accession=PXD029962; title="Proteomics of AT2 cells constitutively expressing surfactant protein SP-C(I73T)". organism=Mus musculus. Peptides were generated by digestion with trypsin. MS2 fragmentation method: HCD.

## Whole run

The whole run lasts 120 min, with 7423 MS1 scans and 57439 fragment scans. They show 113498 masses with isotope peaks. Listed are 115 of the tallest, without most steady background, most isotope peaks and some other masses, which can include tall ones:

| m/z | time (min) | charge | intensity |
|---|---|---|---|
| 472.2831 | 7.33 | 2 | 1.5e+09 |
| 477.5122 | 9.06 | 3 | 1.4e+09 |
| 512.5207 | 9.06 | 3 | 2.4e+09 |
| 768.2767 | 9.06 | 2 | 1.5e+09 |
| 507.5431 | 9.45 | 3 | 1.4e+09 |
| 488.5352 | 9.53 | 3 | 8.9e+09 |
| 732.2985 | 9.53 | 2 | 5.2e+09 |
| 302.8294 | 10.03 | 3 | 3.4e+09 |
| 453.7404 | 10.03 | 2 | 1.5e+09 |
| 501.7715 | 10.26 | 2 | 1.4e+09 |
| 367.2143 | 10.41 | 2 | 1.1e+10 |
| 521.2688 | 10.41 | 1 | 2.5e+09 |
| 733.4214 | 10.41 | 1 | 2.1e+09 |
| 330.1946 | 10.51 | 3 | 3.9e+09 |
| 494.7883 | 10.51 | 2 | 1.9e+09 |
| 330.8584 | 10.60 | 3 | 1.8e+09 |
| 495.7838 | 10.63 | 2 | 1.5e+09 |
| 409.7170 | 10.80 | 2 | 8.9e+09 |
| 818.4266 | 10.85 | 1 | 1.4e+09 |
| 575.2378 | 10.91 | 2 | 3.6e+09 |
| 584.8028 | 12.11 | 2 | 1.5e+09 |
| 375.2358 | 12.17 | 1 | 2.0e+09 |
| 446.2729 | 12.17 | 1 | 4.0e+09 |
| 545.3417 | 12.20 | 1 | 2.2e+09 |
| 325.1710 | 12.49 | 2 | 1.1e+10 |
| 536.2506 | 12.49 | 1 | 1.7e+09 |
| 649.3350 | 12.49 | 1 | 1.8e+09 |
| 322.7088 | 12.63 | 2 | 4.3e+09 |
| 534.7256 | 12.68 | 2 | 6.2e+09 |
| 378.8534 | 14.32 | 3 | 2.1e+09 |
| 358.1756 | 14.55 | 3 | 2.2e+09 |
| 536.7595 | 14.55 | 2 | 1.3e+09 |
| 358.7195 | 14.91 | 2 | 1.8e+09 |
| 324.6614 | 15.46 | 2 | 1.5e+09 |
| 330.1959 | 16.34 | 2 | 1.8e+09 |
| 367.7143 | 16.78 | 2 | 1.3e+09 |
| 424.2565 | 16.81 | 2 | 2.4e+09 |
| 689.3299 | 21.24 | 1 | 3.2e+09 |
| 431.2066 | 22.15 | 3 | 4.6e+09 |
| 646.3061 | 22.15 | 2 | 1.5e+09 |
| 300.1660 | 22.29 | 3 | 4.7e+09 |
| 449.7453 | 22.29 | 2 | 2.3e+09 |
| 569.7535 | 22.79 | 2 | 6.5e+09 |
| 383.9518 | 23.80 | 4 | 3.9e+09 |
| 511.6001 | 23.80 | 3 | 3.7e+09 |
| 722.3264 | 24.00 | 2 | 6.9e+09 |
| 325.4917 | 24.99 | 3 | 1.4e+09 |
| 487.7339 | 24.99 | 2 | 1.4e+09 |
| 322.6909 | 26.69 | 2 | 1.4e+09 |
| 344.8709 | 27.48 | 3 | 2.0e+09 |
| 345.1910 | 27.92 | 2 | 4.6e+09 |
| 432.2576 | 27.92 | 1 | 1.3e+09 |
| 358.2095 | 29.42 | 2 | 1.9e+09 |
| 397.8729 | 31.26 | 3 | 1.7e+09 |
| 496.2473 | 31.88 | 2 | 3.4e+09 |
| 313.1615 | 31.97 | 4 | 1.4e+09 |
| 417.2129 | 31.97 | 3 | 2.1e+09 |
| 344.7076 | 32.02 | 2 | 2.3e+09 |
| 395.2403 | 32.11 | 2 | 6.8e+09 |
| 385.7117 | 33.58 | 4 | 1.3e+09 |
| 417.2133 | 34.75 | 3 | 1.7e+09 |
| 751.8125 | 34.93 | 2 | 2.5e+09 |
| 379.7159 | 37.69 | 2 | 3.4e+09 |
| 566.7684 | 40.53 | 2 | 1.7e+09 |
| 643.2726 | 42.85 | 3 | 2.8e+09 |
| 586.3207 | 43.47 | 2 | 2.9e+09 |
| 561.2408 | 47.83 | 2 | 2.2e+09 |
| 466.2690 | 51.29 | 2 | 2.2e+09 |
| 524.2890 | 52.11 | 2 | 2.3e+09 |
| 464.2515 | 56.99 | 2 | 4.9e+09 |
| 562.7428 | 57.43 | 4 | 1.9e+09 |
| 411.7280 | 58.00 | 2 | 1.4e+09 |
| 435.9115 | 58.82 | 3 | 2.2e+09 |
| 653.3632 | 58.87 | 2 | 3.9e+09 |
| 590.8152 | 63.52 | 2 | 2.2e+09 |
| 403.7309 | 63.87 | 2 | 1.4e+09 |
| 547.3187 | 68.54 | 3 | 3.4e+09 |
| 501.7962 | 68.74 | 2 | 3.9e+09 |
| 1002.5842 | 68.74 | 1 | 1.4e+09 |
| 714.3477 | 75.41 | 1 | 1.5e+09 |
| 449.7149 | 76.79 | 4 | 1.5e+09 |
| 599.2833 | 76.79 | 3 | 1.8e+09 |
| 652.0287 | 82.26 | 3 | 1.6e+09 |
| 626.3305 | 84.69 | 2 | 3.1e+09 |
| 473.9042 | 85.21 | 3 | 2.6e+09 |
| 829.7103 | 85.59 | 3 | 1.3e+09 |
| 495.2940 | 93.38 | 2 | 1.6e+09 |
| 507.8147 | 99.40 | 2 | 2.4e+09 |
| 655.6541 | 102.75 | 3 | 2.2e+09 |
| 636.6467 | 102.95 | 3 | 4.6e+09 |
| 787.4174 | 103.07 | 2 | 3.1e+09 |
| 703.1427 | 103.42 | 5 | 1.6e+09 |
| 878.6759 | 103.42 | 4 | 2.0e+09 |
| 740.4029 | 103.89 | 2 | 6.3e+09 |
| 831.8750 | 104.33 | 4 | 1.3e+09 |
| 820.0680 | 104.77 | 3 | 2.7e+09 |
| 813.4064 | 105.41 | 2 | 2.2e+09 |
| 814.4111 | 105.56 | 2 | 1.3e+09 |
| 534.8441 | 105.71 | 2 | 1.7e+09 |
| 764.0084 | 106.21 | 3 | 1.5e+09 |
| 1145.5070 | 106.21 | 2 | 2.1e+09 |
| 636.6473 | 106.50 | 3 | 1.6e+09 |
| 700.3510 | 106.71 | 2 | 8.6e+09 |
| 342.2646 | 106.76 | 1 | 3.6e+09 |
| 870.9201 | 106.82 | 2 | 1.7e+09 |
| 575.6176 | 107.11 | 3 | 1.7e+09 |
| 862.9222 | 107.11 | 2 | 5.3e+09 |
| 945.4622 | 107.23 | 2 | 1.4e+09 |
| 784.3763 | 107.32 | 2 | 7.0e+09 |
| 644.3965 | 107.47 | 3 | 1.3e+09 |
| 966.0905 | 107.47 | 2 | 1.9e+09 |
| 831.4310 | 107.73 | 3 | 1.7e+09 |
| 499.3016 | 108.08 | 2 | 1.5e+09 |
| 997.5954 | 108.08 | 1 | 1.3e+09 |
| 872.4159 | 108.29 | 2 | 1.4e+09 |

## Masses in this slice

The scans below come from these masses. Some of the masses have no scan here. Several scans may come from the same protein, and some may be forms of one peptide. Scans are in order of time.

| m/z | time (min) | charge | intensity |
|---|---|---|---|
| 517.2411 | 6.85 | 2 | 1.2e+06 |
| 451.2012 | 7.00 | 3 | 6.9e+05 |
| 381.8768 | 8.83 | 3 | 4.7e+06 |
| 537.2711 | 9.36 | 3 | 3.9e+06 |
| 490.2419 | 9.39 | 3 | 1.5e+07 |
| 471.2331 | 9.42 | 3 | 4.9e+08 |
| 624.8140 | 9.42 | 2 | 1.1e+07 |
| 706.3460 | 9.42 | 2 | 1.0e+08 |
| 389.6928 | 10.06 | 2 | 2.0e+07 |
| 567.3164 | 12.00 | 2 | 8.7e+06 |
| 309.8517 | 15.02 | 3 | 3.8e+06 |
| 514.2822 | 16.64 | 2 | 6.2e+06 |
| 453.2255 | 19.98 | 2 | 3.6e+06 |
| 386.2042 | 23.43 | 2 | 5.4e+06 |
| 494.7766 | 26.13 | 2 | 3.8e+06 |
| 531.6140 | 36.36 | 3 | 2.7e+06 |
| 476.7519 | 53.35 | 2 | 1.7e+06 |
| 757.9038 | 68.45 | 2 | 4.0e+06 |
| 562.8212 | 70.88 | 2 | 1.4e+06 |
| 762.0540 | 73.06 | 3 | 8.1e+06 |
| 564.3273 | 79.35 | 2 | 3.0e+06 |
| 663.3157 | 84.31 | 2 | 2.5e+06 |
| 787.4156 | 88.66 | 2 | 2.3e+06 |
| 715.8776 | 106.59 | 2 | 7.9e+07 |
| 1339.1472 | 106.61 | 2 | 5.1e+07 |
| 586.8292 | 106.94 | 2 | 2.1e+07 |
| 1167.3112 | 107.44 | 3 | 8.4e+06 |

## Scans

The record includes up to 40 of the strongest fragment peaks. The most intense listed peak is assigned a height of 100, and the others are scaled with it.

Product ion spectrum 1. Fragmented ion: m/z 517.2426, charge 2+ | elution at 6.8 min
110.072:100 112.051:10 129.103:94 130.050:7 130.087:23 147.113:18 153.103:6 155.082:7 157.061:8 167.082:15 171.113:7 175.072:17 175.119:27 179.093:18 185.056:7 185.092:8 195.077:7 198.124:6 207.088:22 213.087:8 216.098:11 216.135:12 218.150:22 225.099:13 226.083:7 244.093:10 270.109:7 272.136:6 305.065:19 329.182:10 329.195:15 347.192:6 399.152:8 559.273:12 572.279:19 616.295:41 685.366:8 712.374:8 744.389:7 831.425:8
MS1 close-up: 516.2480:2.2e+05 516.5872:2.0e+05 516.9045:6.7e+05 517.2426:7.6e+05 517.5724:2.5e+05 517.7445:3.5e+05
Leading candidate: DSSKGPDEAK, 99%
Source protein: Heterogeneous nuclear ribonucleoprotein Q (Syncrip, Q7TMK9)
Assigned peaks:
110.072 100 ?
112.051 10 ?
129.103 94 y_1-H2O
130.050 7 ?
130.087 23 y_1-NH3
147.113 18 y_1
153.103 6 ?
155.082 7 ?
157.061 8 ?
167.082 15 ?
171.113 7 ?
175.072 17 a_2
175.119 27 ?
179.093 18 ?
185.056 7 b_2-H2O
185.092 8 ?
195.077 7 ?
198.124 6 ?
207.088 22 ?
213.087 8 ?
216.098 11 ?
216.135 12 ?
218.150 22 y_2
225.099 13 ?
226.083 7 ?
244.093 10 ?
270.109 7 int GPD
272.136 6 ?
305.065 19 ?
329.182 10 y_3-H2O
329.195 15 ?
347.192 6 y_3
399.152 8 int GPDE
559.273 12 y_5
572.279 19 ?
616.295 41 y_6
685.366 8 ?
712.374 8 ?
744.389 7 y_7
831.425 8 y_8

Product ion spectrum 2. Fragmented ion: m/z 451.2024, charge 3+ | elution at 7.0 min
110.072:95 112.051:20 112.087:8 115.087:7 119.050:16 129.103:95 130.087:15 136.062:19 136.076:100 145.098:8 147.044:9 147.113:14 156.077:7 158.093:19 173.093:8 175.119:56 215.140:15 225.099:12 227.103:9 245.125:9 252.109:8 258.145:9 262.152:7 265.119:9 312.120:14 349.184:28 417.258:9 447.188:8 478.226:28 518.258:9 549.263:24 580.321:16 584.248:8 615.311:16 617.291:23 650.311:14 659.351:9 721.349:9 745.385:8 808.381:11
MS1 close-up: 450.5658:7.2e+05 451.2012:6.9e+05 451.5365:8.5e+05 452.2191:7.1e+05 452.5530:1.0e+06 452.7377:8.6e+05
Leading candidate: YENHSATAESSR, 99%
Source protein: Receptor-type tyrosine-protein phosphatase kappa (Ptprk, B2RRF0)
Assigned peaks:
110.072 95 immonium H
112.051 20 ?
112.087 8 immonium R-NH3
115.087 7 ?
119.050 16 ?
129.103 95 ?
130.087 15 ?
136.062 19 ?
136.076 100 immonium Y
145.098 8 int AT-CO
147.044 9 ?
147.113 14 ?
156.077 7 ?
158.093 19 y_1-NH3
173.093 8 int AT
175.119 56 y_1
215.140 15 ?
225.099 12 int HS
227.103 9 ?
245.125 9 y_2-NH3
252.109 8 int NH
258.145 9 ?
262.152 7 y_2
265.119 9 a_2
312.120 14 ?
349.184 28 y_3
417.258 9 ?
447.188 8 ?
478.226 28 y_4
518.258 9 ?
549.263 24 y_5
580.321 16 ?
584.248 8 ?
615.311 16 ?
617.291 23 ?
650.311 14 y_6
659.351 9 ?
721.349 9 y_7
745.385 8 ?
808.381 11 y_8

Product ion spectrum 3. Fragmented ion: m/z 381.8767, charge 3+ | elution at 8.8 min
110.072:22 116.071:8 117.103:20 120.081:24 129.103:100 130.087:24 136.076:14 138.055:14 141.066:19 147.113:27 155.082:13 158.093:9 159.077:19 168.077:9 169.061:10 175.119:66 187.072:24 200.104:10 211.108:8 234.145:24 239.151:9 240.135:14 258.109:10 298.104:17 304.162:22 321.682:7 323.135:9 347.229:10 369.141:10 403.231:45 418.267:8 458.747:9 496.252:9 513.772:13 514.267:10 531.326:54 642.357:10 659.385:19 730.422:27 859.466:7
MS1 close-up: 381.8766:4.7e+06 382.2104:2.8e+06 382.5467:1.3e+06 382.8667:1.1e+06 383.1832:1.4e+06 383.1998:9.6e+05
Leading candidate: VQGEAQKVER, 99%
Source protein: IQ motif and SEC7 domain-containing protein 1 (Iqsec1, Q8R0S2) (or a close relative)
Assigned peaks:
110.072 22 ?
116.071 8 ?
117.103 20 ?
120.081 24 ?
129.103 100 ?
130.087 24 ?
136.076 14 ?
138.055 14 ?
141.066 19 ?
147.113 27 ?
155.082 13 ?
158.093 9 y_1-NH3
159.077 19 ?
168.077 9 ?
169.061 10 ?
175.119 66 y_1
187.072 24 ?
200.104 10 ?
211.108 8 b_2-NH3
234.145 24 ?
239.151 9 ?
240.135 14 ?
258.109 10 int GEA
298.104 17 ?
304.162 22 y_2
321.682 7 y_5-NH3 2+
323.135 9 ?
347.229 10 ?
369.141 10 ?
403.231 45 y_3
418.267 8 ?
458.747 9 y_8 2+
496.252 9 ?
513.772 13 y_9-H2O 2+
514.267 10 y_9-NH3 2+
531.326 54 y_4
642.357 10 y_5-NH3
659.385 19 y_5
730.422 27 y_6
859.466 7 y_7

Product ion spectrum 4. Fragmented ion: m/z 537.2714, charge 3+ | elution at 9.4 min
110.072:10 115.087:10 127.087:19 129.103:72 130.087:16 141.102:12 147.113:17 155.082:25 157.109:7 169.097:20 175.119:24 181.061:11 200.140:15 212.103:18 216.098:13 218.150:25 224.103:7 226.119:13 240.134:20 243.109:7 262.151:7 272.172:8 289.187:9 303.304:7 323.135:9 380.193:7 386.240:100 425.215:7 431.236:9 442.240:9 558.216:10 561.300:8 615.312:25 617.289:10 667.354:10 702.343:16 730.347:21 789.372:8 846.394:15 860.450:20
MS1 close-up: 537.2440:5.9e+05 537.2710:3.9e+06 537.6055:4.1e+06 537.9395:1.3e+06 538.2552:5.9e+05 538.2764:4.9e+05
Leading candidate: AKQNPAGPGSSGGDPAAK, 99%
Source protein: PRKC apoptosis WT1 regulator protein (Pawr, Q925B0)
Assigned peaks:
110.072 10 ?
115.087 10 ?
127.087 19 int GP-CO
129.103 72 y_1-H2O
130.087 16 y_1-NH3
141.102 12 int PA-CO
147.113 17 y_1
155.082 25 int GP
157.109 7 ?
169.097 20 int PA
175.119 24 ?
181.061 11 ?
200.140 15 b_2
212.103 18 int NP
216.098 13 ?
218.150 25 y_2
224.103 7 ?
226.119 13 int PAG
240.134 20 int PAA
243.109 7 int QN
262.151 7 ?
272.172 8 ?
289.187 9 y_3
303.304 7 ?
323.135 9 ?
380.193 7 int PAGPG
386.240 100 y_4
425.215 7 b_4-NH3
431.236 9 ?
442.240 9 b_4
558.216 10 ?
561.300 8 ?
615.312 25 y_7
617.289 10 ?
667.354 10 b_7
702.343 16 y_8
730.347 21 ?
789.372 8 y_9
846.394 15 y_10
860.450 20 ?

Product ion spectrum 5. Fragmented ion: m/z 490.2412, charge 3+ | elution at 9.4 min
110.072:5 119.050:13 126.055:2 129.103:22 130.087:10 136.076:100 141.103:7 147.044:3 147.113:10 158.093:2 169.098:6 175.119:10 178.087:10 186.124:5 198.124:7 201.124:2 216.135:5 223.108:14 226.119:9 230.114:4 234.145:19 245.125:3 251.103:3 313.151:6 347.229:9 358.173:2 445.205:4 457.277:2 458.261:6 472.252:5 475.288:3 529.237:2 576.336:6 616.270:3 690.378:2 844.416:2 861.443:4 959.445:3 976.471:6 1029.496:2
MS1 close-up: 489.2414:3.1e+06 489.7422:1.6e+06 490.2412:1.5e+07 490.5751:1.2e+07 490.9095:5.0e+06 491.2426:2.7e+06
Leading candidate: YSGK(cam)DGNNTQLSK, 65% or (cam)-YSGKDGNNTQLSK, 5% or none of these, 30%
Same sequence; the site is what is uncertain.
Source protein: Protein S100-A11 (S100a11, P50543), if the peptide is right
Assigned peaks (best match):
110.072 5 ?
119.050 13 ?
126.055 2 ?
129.103 22 y_1-H2O
130.087 10 y_1-NH3
136.076 100 immonium Y
141.103 7 ?
147.044 3 ?
147.113 10 y_1
158.093 2 ?
169.098 6 ?
175.119 10 ?
178.087 10 ?
186.124 5 ?
198.124 7 ?
201.124 2 int LS
216.135 5 y_2-H2O
223.108 14 a_2
226.119 9 ?
230.114 4 int TQ
234.145 19 y_2
245.125 3 ?
251.103 3 b_2
313.151 6 ?
347.229 9 y_3
358.173 2 int GK(cam)D
445.205 4 int SGK(cam)D
457.277 2 y_4-H2O
458.261 6 y_4-NH3
472.252 5 ?
475.288 3 y_4
529.237 2 ?
576.336 6 y_5
616.270 3 ?
690.378 2 y_6
844.416 2 y_8-NH3
861.443 4 y_8
959.445 3 y_9-NH3
976.471 6 y_9
1029.496 2 ?

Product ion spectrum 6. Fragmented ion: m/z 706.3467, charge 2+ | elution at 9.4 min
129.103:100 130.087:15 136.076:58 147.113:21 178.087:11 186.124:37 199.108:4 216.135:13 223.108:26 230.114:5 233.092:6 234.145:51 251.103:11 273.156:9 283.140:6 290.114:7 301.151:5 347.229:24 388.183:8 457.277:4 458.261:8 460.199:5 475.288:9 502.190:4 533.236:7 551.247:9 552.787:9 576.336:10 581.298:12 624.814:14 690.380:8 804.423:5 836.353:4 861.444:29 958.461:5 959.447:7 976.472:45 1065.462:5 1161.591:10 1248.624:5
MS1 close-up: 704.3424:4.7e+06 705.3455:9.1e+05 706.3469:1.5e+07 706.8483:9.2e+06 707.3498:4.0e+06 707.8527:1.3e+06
Leading candidate: YSGKDGNNTQLSK, 99%
Source protein: Protein S100-A11 (S100a11, P50543)
Assigned peaks:
129.103 100 y_1-H2O
130.087 15 y_1-NH3
136.076 58 immonium Y
147.113 21 y_1
178.087 11 ?
186.124 37 int GK
199.108 4 ?
216.135 13 y_2-H2O
223.108 26 a_2
230.114 5 int TQ
233.092 6 b_2-H2O
234.145 51 y_2
251.103 11 b_2
273.156 9 int SGK
283.140 6 ?
290.114 7 b_3-H2O
301.151 5 int GKD
347.229 24 y_3
388.183 8 int SGKD
457.277 4 y_4-H2O
458.261 8 y_4-NH3
460.199 5 b_9-H2O 2+
475.288 9 y_4
502.190 4 ?
533.236 7 b_10 2+
551.247 9 b_5
552.787 9 y_10 2+
576.336 10 y_5
581.298 12 y_11 2+
624.814 14 y_12 2+
690.380 8 y_6
804.423 5 y_7
836.353 4 b_8
861.444 29 y_8
958.461 5 y_9-H2O
959.447 7 y_9-NH3
976.472 45 y_9
1065.462 5 b_10
1161.591 10 y_11
1248.624 5 y_12

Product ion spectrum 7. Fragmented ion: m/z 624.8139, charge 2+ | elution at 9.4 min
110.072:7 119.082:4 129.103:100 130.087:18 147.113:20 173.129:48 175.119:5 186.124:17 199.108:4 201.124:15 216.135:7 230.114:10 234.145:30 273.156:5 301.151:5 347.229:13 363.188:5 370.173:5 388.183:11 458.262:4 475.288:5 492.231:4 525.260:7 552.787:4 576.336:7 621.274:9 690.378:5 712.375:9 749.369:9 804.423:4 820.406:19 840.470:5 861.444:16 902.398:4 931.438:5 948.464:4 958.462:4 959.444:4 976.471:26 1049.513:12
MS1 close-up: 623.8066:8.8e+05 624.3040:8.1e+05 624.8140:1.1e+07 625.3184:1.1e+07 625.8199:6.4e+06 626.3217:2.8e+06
Compared with scan 6, the neutral mass is about 163.07 Da lighter. The two peak together, so the shorter may have broken off the longer in the ion source. Shared peaks include scan 6's y_3, y_4, y_5, y_6, y_7, y_8, y_9 and y_10 2+. Moved by the same mass: scan 6's b_5 to 388.183 (b_4 here), b_10 to 902.398 (b_9 here).
Leading candidate: SGKDGNNTQLSK, 99%
Source protein: Protein S100-A11 (S100a11, P50543)
Assigned peaks:
110.072 7 ?
119.082 4 ?
129.103 100 y_1-H2O
130.087 18 y_1-NH3
147.113 20 y_1
173.129 48 ?
175.119 5 ?
186.124 17 ?
199.108 4 ?
201.124 15 ?
216.135 7 y_2-H2O
230.114 10 ?
234.145 30 y_2
273.156 5 b_3
301.151 5 int GKD
347.229 13 y_3
363.188 5 ?
370.173 5 b_4-H2O
388.183 11 b_4
458.262 4 y_4-NH3
475.288 5 y_4
492.231 4 ?
525.260 7 ?
552.787 4 y_10 2+
576.336 7 y_5
621.274 9 ?
690.378 5 y_6
712.375 9 ?
749.369 9 ?
804.423 4 y_7
820.406 19 ?
840.470 5 ?
861.444 16 y_8
902.398 4 b_9
931.438 5 ?
948.464 4 ?
958.462 4 y_9-H2O
959.444 4 y_9-NH3
976.471 26 y_9
1049.513 12 ?

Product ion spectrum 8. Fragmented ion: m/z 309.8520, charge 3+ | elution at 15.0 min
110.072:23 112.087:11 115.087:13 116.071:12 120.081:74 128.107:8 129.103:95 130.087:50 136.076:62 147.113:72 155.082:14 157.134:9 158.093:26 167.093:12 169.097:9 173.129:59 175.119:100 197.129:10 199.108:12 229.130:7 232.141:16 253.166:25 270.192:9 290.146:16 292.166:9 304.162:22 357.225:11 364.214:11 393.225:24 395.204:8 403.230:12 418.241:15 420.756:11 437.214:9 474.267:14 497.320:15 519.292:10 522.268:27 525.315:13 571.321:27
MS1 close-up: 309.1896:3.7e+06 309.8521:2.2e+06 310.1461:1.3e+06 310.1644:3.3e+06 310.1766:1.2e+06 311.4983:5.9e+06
Leading candidate: SLRPAVER, 99%
Source protein: Microtubule-actin cross-linking factor 1, isoforms 1/2/3/4 (Macf1, Q9QXZ0)
Assigned peaks:
110.072 23 ?
112.087 11 immonium R-NH3
115.087 13 ?
116.071 12 ?
120.081 74 ?
128.107 8 ?
129.103 95 ?
130.087 50 ?
136.076 62 ?
147.113 72 ?
155.082 14 ?
157.134 9 ?
158.093 26 y_1-NH3
167.093 12 ?
169.097 9 ?
173.129 59 a_2
175.119 100 y_1
197.129 10 ?
199.108 12 ?
229.130 7 ?
232.141 16 ?
253.166 25 ?
270.192 9 ?
290.146 16 ?
292.166 9 ?
304.162 22 y_2
357.225 11 b_3
364.214 11 y_6 2+
393.225 24 ?
395.204 8 ?
403.230 12 y_3
418.241 15 ?
420.756 11 y_7 2+
437.214 9 ?
474.267 14 y_4
497.320 15 a_5
519.292 10 ?
522.268 27 ?
525.315 13 b_5
571.321 27 y_5

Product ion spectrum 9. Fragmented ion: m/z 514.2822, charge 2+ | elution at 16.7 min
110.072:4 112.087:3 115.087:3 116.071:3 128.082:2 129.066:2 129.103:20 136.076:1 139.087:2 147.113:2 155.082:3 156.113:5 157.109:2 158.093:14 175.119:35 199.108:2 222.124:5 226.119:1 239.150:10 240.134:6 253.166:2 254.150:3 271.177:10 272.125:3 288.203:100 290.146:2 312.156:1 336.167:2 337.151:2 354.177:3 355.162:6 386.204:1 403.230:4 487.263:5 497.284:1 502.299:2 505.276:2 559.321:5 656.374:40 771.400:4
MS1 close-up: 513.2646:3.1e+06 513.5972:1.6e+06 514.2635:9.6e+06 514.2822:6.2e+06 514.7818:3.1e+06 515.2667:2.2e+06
Leading candidate: QKDPGVLDR, 99%
Source protein: Protein S100-A11 (S100a11, P50543)
Assigned peaks:
110.072 4 ?
112.087 3 immonium R-NH3
115.087 3 ?
116.071 3 ?
128.082 2 ?
129.066 2 ?
129.103 20 ?
136.076 1 ?
139.087 2 ?
147.113 2 ?
155.082 3 int PG
156.113 5 ?
157.109 2 y_1-H2O
158.093 14 y_1-NH3
175.119 35 y_1
199.108 2 ?
222.124 5 ?
226.119 1 b_4-H2O 2+
239.150 10 b_2-H2O
240.134 6 b_2-NH3
253.166 2 ?
254.150 3 int PGV
271.177 10 ?
272.125 3 ?
288.203 100 ?
290.146 2 y_2
312.156 1 ?
336.167 2 ?
337.151 2 ?
354.177 3 b_3-H2O
355.162 6 b_3-NH3
386.204 1 y_7 2+
403.230 4 y_3
487.263 5 ?
497.284 1 ?
502.299 2 y_4
505.276 2 precursor-H2O 2+
559.321 5 y_5
656.374 40 y_6
771.400 4 y_7

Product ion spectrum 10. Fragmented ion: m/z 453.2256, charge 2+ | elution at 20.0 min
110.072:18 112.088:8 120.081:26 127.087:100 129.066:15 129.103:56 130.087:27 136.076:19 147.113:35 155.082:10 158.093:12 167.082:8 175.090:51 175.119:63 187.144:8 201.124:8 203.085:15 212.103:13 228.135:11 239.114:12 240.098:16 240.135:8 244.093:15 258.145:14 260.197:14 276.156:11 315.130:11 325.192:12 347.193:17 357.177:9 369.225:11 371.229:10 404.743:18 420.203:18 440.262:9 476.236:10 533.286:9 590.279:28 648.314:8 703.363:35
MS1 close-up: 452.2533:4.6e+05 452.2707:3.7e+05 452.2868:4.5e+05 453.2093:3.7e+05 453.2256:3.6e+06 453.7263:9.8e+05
Leading candidate: AMLNEAEK, 99%
Source protein: Microtubule-actin cross-linking factor 1, isoforms 1/2/3/4 (Macf1, Q9QXZ0)
Assigned peaks:
110.072 18 ?
112.088 8 ?
120.081 26 ?
127.087 100 ?
129.066 15 ?
129.103 56 y_1-H2O
130.087 27 y_1-NH3
136.076 19 ?
147.113 35 y_1
155.082 10 ?
158.093 12 ?
167.082 8 ?
175.090 51 a_2
175.119 63 ?
187.144 8 ?
201.124 8 ?
203.085 15 b_2
212.103 13 ?
228.135 11 ?
239.114 12 ?
240.098 16 ?
240.135 8 ?
244.093 15 ?
258.145 14 y_2-H2O
260.197 14 ?
276.156 11 y_2
315.130 11 int NEA
325.192 12 ?
347.193 17 y_3
357.177 9 int LNE
369.225 11 ?
371.229 10 ?
404.743 18 ?
420.203 18 ?
440.262 9 ?
476.236 10 y_4
533.286 9 ?
590.279 28 y_5
648.314 8 ?
703.363 35 y_6

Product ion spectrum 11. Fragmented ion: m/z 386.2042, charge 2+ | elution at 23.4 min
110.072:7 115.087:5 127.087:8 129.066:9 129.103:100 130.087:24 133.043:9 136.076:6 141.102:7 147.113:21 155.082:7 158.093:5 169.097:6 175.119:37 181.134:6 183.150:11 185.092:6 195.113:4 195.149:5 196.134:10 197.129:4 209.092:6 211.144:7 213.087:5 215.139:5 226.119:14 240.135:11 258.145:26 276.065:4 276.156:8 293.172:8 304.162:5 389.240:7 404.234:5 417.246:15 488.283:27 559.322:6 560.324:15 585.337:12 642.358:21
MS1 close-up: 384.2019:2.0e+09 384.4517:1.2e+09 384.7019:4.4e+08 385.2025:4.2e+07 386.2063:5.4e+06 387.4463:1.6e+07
Leading candidate: DPGVLDR, 80% or none of these, 20%
Source protein: Protein S100-A11 (S100a11, P50543), if the peptide is right
Assigned peaks:
110.072 7 ?
115.087 5 ?
127.087 8 ?
129.066 9 ?
129.103 100 ?
130.087 24 ?
133.043 9 ?
136.076 6 ?
141.102 7 ?
147.113 21 ?
155.082 7 ?
158.093 5 y_1-NH3
169.097 6 ?
175.119 37 y_1
181.134 6 ?
183.150 11 ?
185.092 6 a_2
195.113 4 ?
195.149 5 ?
196.134 10 ?
197.129 4 ?
209.092 6 ?
211.144 7 ?
213.087 5 b_2
215.139 5 ?
226.119 14 ?
240.135 11 ?
258.145 26 ?
276.065 4 ?
276.156 8 ?
293.172 8 ?
304.162 5 ?
389.240 7 ?
404.234 5 ?
417.246 15 ?
488.283 27 ?
559.322 6 y_5
560.324 15 ?
585.337 12 ?
642.358 21 ?

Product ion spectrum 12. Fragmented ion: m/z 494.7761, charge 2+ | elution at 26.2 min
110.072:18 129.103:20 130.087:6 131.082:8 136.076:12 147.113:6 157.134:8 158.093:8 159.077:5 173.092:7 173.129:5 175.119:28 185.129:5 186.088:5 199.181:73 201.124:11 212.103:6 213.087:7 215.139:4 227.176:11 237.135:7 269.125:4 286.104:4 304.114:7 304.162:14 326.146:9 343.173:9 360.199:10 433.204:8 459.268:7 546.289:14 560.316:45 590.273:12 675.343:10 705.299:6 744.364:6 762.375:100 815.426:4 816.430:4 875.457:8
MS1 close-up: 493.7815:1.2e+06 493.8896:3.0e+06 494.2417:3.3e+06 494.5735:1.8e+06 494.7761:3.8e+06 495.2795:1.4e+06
Leading candidate: LISDTVGQR, 99%
Source protein: Microtubule-actin cross-linking factor 1, isoforms 1/2/3/4 (Macf1, Q9QXZ0)
Assigned peaks:
110.072 18 ?
129.103 20 ?
130.087 6 ?
131.082 8 ?
136.076 12 ?
147.113 6 ?
157.134 8 ?
158.093 8 y_1-NH3
159.077 5 ?
173.092 7 ?
173.129 5 int IS-CO
175.119 28 y_1
185.129 5 ?
186.088 5 int GQ
199.181 73 a_2
201.124 11 int IS
212.103 6 ?
213.087 7 ?
215.139 4 ?
227.176 11 b_2
237.135 7 ?
269.125 4 ?
286.104 4 int SDT-H2O
304.114 7 int SDT
304.162 14 ?
326.146 9 ?
343.173 9 y_3-NH3
360.199 10 y_3
433.204 8 ?
459.268 7 y_4
546.289 14 ?
560.316 45 y_5
590.273 12 ?
675.343 10 y_6
705.299 6 ?
744.364 6 y_7-H2O
762.375 100 y_7
815.426 4 ?
816.430 4 ?
875.457 8 y_8

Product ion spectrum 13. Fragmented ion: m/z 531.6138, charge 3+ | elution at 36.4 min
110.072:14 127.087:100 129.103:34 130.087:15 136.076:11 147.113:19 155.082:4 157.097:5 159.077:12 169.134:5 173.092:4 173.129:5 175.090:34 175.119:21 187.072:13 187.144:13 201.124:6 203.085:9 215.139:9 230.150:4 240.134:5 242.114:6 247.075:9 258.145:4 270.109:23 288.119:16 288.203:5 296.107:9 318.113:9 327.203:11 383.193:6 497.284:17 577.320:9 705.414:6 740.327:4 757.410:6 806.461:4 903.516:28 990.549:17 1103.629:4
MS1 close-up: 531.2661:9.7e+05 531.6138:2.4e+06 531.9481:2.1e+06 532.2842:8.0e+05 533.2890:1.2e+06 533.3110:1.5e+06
Leading candidate: AMDATLSPTKTETVK, 99%
Source protein: Microtubule-actin cross-linking factor 1, isoforms 1/2/3/4 (Macf1, Q9QXZ0)
Assigned peaks:
110.072 14 ?
127.087 100 ?
129.103 34 y_1-H2O
130.087 15 y_1-NH3
136.076 11 ?
147.113 19 y_1
155.082 4 ?
157.097 5 ?
159.077 12 ?
169.134 5 ?
173.092 4 ?
173.129 5 ?
175.090 34 a_2
175.119 21 ?
187.072 13 ?
187.144 13 ?
201.124 6 ?
203.085 9 b_2
215.139 9 ?
230.150 4 ?
240.134 5 ?
242.114 6 ?
247.075 9 ?
258.145 4 ?
270.109 23 int DAT-H2O
288.119 16 int DAT
288.203 5 ?
296.107 9 ?
318.113 9 b_3
327.203 11 int PTK
383.193 6 ?
497.284 17 ?
577.320 9 y_5
705.414 6 y_6
740.327 4 ?
757.410 6 ?
806.461 4 y_7
903.516 28 y_8
990.549 17 y_9
1103.629 4 y_10

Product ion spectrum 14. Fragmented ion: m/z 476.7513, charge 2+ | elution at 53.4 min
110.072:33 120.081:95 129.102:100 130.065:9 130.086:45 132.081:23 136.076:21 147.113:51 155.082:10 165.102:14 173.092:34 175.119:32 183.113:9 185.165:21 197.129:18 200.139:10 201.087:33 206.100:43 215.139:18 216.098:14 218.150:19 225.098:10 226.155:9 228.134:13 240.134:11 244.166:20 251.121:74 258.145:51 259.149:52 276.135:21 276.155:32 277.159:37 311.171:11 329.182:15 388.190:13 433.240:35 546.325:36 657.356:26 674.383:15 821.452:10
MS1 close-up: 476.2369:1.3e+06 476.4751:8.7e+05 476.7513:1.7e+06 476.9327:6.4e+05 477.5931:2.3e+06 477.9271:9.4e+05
Leading candidate: MFQLSQAK, 99%
Source protein: Alpha-mannosidase 2C1 (Man2c1, Q91W89)
Assigned peaks:
110.072 33 ?
120.081 95 immonium F
129.102 100 y_1-H2O
130.065 9 ?
130.086 45 y_1-NH3
132.081 23 ?
136.076 21 ?
147.113 51 y_1
155.082 10 ?
165.102 14 ?
173.092 34 ?
175.119 32 ?
183.113 9 ?
185.165 21 ?
197.129 18 ?
200.139 10 y_2-H2O
201.087 33 ?
206.100 43 ?
215.139 18 ?
216.098 14 ?
218.150 19 y_2
225.098 10 ?
226.155 9 ?
228.134 13 ?
240.134 11 ?
244.166 20 ?
251.121 74 a_2
258.145 51 ?
259.149 52 ?
276.135 21 ?
276.155 32 ?
277.159 37 ?
311.171 11 ?
329.182 15 y_3-NH3
388.190 13 ?
433.240 35 y_4
546.325 36 y_5
657.356 26 y_6-NH3
674.383 15 y_6
821.452 10 y_7

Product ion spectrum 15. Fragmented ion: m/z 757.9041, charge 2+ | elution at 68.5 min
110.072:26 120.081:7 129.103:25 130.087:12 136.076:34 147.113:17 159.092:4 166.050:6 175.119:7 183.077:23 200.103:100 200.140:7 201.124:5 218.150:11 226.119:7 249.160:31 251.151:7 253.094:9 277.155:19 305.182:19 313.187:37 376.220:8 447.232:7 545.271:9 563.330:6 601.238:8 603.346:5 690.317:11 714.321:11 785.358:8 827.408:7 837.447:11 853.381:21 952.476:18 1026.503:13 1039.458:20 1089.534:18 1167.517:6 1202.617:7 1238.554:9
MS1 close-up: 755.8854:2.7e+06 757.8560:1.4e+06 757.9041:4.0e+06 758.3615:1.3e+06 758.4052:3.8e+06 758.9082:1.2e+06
Leading candidate: AQIIHDSFNLASAK, 99%
Source protein: Aminopeptidase N (Anpep, P97449)
Assigned peaks:
110.072 26 immonium H
120.081 7 immonium F
129.103 25 y_1-H2O
130.087 12 y_1-NH3
136.076 34 ?
147.113 17 y_1
159.092 4 ?
166.050 6 ?
175.119 7 ?
183.077 23 b_2-NH3
200.103 100 b_2
200.140 7 y_2-H2O
201.124 5 y_2-NH3
218.150 11 y_2
226.119 7 ?
249.160 31 ?
251.151 7 int IH
253.094 9 int HD
277.155 19 ?
305.182 19 y_3
313.187 37 b_3
376.220 8 y_4
447.232 7 ?
545.271 9 y_10 2+
563.330 6 b_5
601.238 8 ?
603.346 5 y_6
690.317 11 ?
714.321 11 ?
785.358 8 ?
827.408 7 ?
837.447 11 y_8
853.381 21 ?
952.476 18 y_9
1026.503 13 b_9
1039.458 20 ?
1089.534 18 y_10
1167.517 6 ?
1202.617 7 y_11
1238.554 9 ?

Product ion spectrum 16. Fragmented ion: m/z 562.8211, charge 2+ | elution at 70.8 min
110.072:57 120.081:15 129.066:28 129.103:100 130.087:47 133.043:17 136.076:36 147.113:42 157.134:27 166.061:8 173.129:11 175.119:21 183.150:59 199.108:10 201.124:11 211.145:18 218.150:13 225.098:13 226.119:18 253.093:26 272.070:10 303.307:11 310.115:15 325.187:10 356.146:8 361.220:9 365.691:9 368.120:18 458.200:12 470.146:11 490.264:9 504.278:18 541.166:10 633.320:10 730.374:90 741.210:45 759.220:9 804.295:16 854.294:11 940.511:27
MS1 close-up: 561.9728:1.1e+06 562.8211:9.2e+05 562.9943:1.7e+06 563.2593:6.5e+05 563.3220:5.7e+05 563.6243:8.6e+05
Leading candidate: AIPLPEEVTR, 99%
Source protein: Elongation factor-like GTPase 1 (Efl1, Q8C0D5)
Assigned peaks:
110.072 57 ?
120.081 15 ?
129.066 28 ?
129.103 100 ?
130.087 47 ?
133.043 17 ?
136.076 36 ?
147.113 42 ?
157.134 27 a_2
166.061 8 ?
173.129 11 ?
175.119 21 y_1
183.150 59 ?
199.108 10 ?
201.124 11 ?
211.145 18 ?
218.150 13 ?
225.098 13 ?
226.119 18 ?
253.093 26 ?
272.070 10 ?
303.307 11 ?
310.115 15 ?
325.187 10 ?
356.146 8 int PEE
361.220 9 ?
365.691 9 y_6 2+
368.120 18 ?
458.200 12 ?
470.146 11 ?
490.264 9 ?
504.278 18 y_4
541.166 10 ?
633.320 10 y_5
730.374 90 y_6
741.210 45 ?
759.220 9 ?
804.295 16 ?
854.294 11 ?
940.511 27 y_8

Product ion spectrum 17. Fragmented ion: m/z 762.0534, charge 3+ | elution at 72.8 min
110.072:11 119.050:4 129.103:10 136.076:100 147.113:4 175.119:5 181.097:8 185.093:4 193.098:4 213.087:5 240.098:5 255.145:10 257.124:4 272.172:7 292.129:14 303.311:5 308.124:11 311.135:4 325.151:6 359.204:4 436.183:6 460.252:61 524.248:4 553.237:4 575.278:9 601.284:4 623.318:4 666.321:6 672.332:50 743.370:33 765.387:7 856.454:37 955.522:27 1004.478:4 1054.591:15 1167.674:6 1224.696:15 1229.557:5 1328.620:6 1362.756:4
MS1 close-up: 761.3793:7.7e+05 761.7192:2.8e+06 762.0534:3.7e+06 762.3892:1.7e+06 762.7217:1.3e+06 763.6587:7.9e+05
Leading candidate: none found

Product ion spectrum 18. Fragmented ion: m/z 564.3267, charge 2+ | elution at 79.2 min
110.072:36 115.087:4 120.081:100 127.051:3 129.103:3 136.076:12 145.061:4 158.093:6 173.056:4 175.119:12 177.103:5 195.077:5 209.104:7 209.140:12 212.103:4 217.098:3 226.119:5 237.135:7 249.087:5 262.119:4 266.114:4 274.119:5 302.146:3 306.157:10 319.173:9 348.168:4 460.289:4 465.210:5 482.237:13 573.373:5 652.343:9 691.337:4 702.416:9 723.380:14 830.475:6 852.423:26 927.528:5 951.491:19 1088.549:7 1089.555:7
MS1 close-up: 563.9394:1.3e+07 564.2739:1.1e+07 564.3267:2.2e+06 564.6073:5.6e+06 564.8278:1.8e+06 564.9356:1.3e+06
Leading candidate: LSPQELTALR, 90%
Source protein: Microtubule-actin cross-linking factor 1, isoforms 1/2/3/4 (Macf1, Q9QXZ0)
Assigned peaks:
110.072 36 ?
115.087 4 ?
120.081 100 ?
127.051 3 ?
129.103 3 ?
136.076 12 ?
145.061 4 ?
158.093 6 y_1-NH3
173.056 4 ?
175.119 12 y_1
177.103 5 ?
195.077 5 ?
209.104 7 ?
209.140 12 ?
212.103 4 ?
217.098 3 ?
226.119 5 ?
237.135 7 ?
249.087 5 ?
262.119 4 ?
266.114 4 ?
274.119 5 ?
302.146 3 ?
306.157 10 ?
319.173 9 ?
348.168 4 ?
460.289 4 y_4
465.210 5 ?
482.237 13 ?
573.373 5 y_5
652.343 9 ?
691.337 4 ?
702.416 9 y_6
723.380 14 ?
830.475 6 y_7
852.423 26 ?
927.528 5 y_8
951.491 19 ?
1088.549 7 ?
1089.555 7 ?
Apparently also in the isolation window: DGFNPAHVEAGLYGSR (3+), giving 173.056 [b_2], 319.173 [y_3], 482.237 [y_4], 652.343 [y_6], 723.380 [y_7], 852.423 [y_8], 951.491 [y_9], 1088.549 [y_10]

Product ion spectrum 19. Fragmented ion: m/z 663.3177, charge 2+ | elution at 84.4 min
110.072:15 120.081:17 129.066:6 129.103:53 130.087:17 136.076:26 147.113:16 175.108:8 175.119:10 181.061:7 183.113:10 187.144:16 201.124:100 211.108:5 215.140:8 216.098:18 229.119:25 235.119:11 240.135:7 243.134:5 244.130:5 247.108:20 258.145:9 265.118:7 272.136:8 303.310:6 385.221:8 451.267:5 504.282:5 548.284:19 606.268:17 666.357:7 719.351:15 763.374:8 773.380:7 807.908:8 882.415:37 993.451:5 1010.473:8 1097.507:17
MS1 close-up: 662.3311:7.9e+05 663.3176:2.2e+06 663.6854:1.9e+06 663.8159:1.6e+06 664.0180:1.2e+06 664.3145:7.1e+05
Leading candidate: DLSQYIRN(deam)C(cam)GV, 90%
Source protein: Lysozyme C-2 (Lyz2, P08905) (or a close relative)
Assigned peaks:
110.072 15 ?
120.081 17 ?
129.066 6 ?
129.103 53 ?
130.087 17 ?
136.076 26 immonium Y
147.113 16 ?
175.108 8 y_2
175.119 10 ?
181.061 7 ?
183.113 10 ?
187.144 16 ?
201.124 100 a_2
211.108 5 b_2-H2O
215.140 8 ?
216.098 18 int SQ
229.119 25 b_2
235.119 11 ?
240.135 7 ?
243.134 5 ?
244.130 5 ?
247.108 20 ?
258.145 9 ?
265.118 7 ?
272.136 8 int RN(deam)
303.310 6 ?
385.221 8 int IRN(deam)
451.267 5 ?
504.282 5 ?
548.284 19 int YIRN(deam)
606.268 17 y_5
666.357 7 ?
719.351 15 y_6
763.374 8 ?
773.380 7 ?
807.908 8 ?
882.415 37 y_7
993.451 5 y_8-NH3
1010.473 8 y_8
1097.507 17 y_9

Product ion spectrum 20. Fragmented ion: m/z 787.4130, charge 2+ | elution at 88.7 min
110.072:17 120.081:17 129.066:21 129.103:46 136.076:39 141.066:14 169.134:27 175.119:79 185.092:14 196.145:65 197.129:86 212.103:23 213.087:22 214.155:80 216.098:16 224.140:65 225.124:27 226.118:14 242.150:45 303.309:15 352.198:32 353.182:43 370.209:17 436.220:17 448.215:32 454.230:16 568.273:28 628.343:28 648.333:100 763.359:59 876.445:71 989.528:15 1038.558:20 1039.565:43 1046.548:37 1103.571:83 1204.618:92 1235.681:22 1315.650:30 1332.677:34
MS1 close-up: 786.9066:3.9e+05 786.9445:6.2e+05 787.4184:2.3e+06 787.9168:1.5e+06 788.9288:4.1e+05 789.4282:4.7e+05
Leading candidate: QLQTGGIIDTVTGDR, 99%
Source protein: Microtubule-actin cross-linking factor 1, isoforms 1/2/3/4 (Macf1, Q9QXZ0)
Assigned peaks:
110.072 17 ?
120.081 17 ?
129.066 21 ?
129.103 46 ?
136.076 39 ?
141.066 14 ?
169.134 27 ?
175.119 79 y_1
185.092 14 ?
196.145 65 ?
197.129 86 ?
212.103 23 ?
213.087 22 ?
214.155 80 a_2
216.098 16 int TGG
224.140 65 b_2-H2O
225.124 27 b_2-NH3
226.118 14 ?
242.150 45 b_2
303.309 15 ?
352.198 32 b_3-H2O
353.182 43 b_3-NH3
370.209 17 b_3
436.220 17 ?
448.215 32 y_4
454.230 16 b_4-NH3
568.273 28 b_6-NH3
628.343 28 ?
648.333 100 y_6
763.359 59 y_7
876.445 71 y_8
989.528 15 y_9
1038.558 20 ?
1039.565 43 ?
1046.548 37 y_10
1103.571 83 y_11
1204.618 92 y_12
1235.681 22 ?
1315.650 30 y_13-NH3
1332.677 34 y_13

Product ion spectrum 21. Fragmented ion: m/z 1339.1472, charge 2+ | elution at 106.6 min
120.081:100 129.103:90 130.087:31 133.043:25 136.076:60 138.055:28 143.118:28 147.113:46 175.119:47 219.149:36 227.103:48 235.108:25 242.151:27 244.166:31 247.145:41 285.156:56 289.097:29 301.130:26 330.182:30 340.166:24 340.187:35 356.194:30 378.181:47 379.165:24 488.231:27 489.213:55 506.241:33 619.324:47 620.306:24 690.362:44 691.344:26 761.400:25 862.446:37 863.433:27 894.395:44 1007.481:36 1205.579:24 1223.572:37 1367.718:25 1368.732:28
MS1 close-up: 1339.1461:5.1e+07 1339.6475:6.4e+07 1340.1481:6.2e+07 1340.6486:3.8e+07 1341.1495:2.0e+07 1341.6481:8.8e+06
Leading candidate: AVNAC(cam)GINC(cam)SALLQDDITAAIQC(cam)AK, 90%
Source protein: Lysozyme C-2 (Lyz2, P08905)
Assigned peaks:
120.081 100 ?
129.103 90 y_1-H2O
130.087 31 y_1-NH3
133.043 25 immonium C(cam)
136.076 60 ?
138.055 28 ?
143.118 28 a_2
147.113 46 y_1
175.119 47 ?
219.149 36 ?
227.103 48 ?
235.108 25 ?
242.151 27 ?
244.166 31 ?
247.145 41 ?
285.156 56 b_3
289.097 29 int AC(cam)G
301.130 26 ?
330.182 30 ?
340.166 24 ?
340.187 35 ?
356.194 30 b_4
378.181 47 y_3
379.165 24 ?
488.231 27 y_4-H2O
489.213 55 y_4-NH3
506.241 33 y_4
619.324 47 y_5
620.306 24 ?
690.362 44 y_6
691.344 26 ?
761.400 25 y_7
862.446 37 y_8
863.433 27 ?
894.395 44 ?
1007.481 36 ?
1205.579 24 y_11
1223.572 37 ?
1367.718 25 ?
1368.732 28 ?

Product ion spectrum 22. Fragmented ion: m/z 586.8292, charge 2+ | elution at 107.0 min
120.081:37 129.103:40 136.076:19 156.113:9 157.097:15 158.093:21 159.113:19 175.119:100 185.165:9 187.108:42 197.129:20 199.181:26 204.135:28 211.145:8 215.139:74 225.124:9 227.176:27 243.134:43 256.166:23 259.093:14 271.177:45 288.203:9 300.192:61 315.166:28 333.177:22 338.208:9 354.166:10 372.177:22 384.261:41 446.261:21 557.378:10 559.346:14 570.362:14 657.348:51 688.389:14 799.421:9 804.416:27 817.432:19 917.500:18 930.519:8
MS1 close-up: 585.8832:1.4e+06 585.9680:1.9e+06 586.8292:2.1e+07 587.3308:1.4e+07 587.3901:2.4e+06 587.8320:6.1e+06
Leading candidate: ELLEELLEGK, 90%
Assigned peaks:
120.081 37 ?
129.103 40 y_1-H2O
136.076 19 ?
156.113 9 ?
157.097 15 ?
158.093 21 ?
159.113 19 ?
175.119 100 ?
185.165 9 ?
187.108 42 y_2-NH3
197.129 20 ?
199.181 26 ?
204.135 28 y_2
211.145 8 ?
215.139 74 a_2
225.124 9 b_2-H2O
227.176 27 ?
243.134 43 b_2
256.166 23 ?
259.093 14 ?
271.177 45 ?
288.203 9 ?
300.192 61 ?
315.166 28 y_3-H2O
333.177 22 y_3
338.208 9 b_3-H2O
354.166 10 int LEE-H2O
372.177 22 int LEE
384.261 41 ?
446.261 21 y_4
557.378 10 ?
559.346 14 y_5
570.362 14 ?
657.348 51 ?
688.389 14 y_6
799.421 9 y_7-H2O
804.416 27 ?
817.432 19 y_7
917.500 18 ?
930.519 8 y_8

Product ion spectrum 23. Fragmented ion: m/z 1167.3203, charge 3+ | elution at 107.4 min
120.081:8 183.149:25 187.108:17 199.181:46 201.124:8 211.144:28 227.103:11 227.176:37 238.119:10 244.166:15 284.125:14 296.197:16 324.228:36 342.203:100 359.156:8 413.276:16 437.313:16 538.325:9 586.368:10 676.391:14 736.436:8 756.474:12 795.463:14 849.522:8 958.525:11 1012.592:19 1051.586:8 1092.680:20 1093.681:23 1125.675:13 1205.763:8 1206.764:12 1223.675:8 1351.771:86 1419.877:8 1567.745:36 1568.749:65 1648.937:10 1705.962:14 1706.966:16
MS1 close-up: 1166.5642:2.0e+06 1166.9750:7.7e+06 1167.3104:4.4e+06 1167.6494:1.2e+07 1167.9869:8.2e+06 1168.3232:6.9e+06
Leading candidate: LLDVPILLTEQYPEGLGPTVPELGAQGIRPVSK, 90%
Source protein: Isoc2a protein (Isoc2a, B2RY90)
Assigned peaks:
120.081 8 ?
183.149 25 int PI-CO
187.108 17 int VS
199.181 46 a_2
201.124 8 int TV
211.144 28 int PI
227.103 11 int PE
227.176 37 b_2
238.119 10 ?
244.166 15 ?
284.125 14 int PEG
296.197 16 ?
324.228 36 int PIL
342.203 100 b_3
359.156 8 int TEQ
413.276 16 ?
437.313 16 int PILL
538.325 9 b_5
586.368 10 y_5
676.391 14 y_13 2+
736.436 8 ?
756.474 12 y_7
795.463 14 ?
849.522 8 ?
958.525 11 ?
1012.592 19 y_10
1051.586 8 y_21 2+
1092.680 20 ?
1093.681 23 ?
1125.675 13 y_11
1205.763 8 ?
1206.764 12 ?
1223.675 8 ?
1351.771 86 y_13
1419.877 8 ?
1567.745 36 ?
1568.749 65 ?
1648.937 10 y_16
1705.962 14 y_17
1706.966 16 y_17 isotope

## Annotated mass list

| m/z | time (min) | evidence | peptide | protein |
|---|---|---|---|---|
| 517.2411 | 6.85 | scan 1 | DSSKGPDEAK | Syncrip |
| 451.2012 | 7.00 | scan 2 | YENHSATAESSR | Ptprk |
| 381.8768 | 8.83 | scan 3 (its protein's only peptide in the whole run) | VQGEAQKVER | Iqsec1 (or a close relative) (rests on one peptide) |
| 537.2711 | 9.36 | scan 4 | AKQNPAGPGSSGGDPAAK | Pawr |
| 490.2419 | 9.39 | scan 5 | YSGK(cam)DGNNTQLSK (uncertain) | S100a11, if the peptide is right |
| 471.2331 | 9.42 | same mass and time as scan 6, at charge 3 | YSGKDGNNTQLSK | S100a11 |
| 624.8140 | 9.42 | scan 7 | SGKDGNNTQLSK | S100a11 |
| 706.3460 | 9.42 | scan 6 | YSGKDGNNTQLSK | S100a11 |
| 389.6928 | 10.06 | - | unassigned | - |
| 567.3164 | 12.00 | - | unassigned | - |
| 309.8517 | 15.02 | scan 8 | SLRPAVER | Macf1 |
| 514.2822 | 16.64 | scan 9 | QKDPGVLDR | S100a11 |
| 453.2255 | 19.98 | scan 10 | AMLNEAEK | Macf1 |
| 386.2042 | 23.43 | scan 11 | DPGVLDR (uncertain) | S100a11, if the peptide is right |
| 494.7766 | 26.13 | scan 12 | LISDTVGQR | Macf1 |
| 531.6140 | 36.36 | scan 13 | AMDATLSPTKTETVK | Macf1 |
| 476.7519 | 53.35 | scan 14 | MFQLSQAK | Man2c1 |
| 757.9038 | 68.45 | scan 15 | AQIIHDSFNLASAK | Anpep |
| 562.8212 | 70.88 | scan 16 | AIPLPEEVTR | Efl1 |
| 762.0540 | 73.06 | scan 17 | unassigned | - |
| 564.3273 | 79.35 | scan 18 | LSPQELTALR | Macf1 |
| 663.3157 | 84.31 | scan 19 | DLSQYIRN(deam)C(cam)GV | Lyz2 (or a close relative) |
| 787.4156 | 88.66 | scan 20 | QLQTGGIIDTVTGDR | Macf1 |
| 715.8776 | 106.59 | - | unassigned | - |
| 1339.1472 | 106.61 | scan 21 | AVNAC(cam)GINC(cam)SALLQDDITAAIQC(cam)AK | Lyz2 |
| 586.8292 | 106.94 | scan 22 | ELLEELLEGK | - |
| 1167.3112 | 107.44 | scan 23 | LLDVPILLTEQYPEGLGPTVPELGAQGIRPVSK | Isoc2a |

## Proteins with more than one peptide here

- Scans 6, 7 and 9: 3 peptides of Protein S100-A11 (S100a11, P50543). These scans cover residues 19-31 and 49-57 of its 98 residues. Scans 5 and 11 may belong here too.
- Scans 8, 10, 12, 13, 18 and 20: 6 peptides of Microtubule-actin cross-linking factor 1, isoforms 1/2/3/4 (Macf1, Q9QXZ0). These scans cover residues 418-425, 1812-1826, 3652-3661, 4452-4466, 4911-4918 and 5613-5621 of its 7354 residues.
- Scans 19 and 21: 2 peptides of Lysozyme C-2 (Lyz2, P08905). These scans cover residues 91-115 and 138-148 of its 148 residues. 1 of the peptides could also come from a close relative.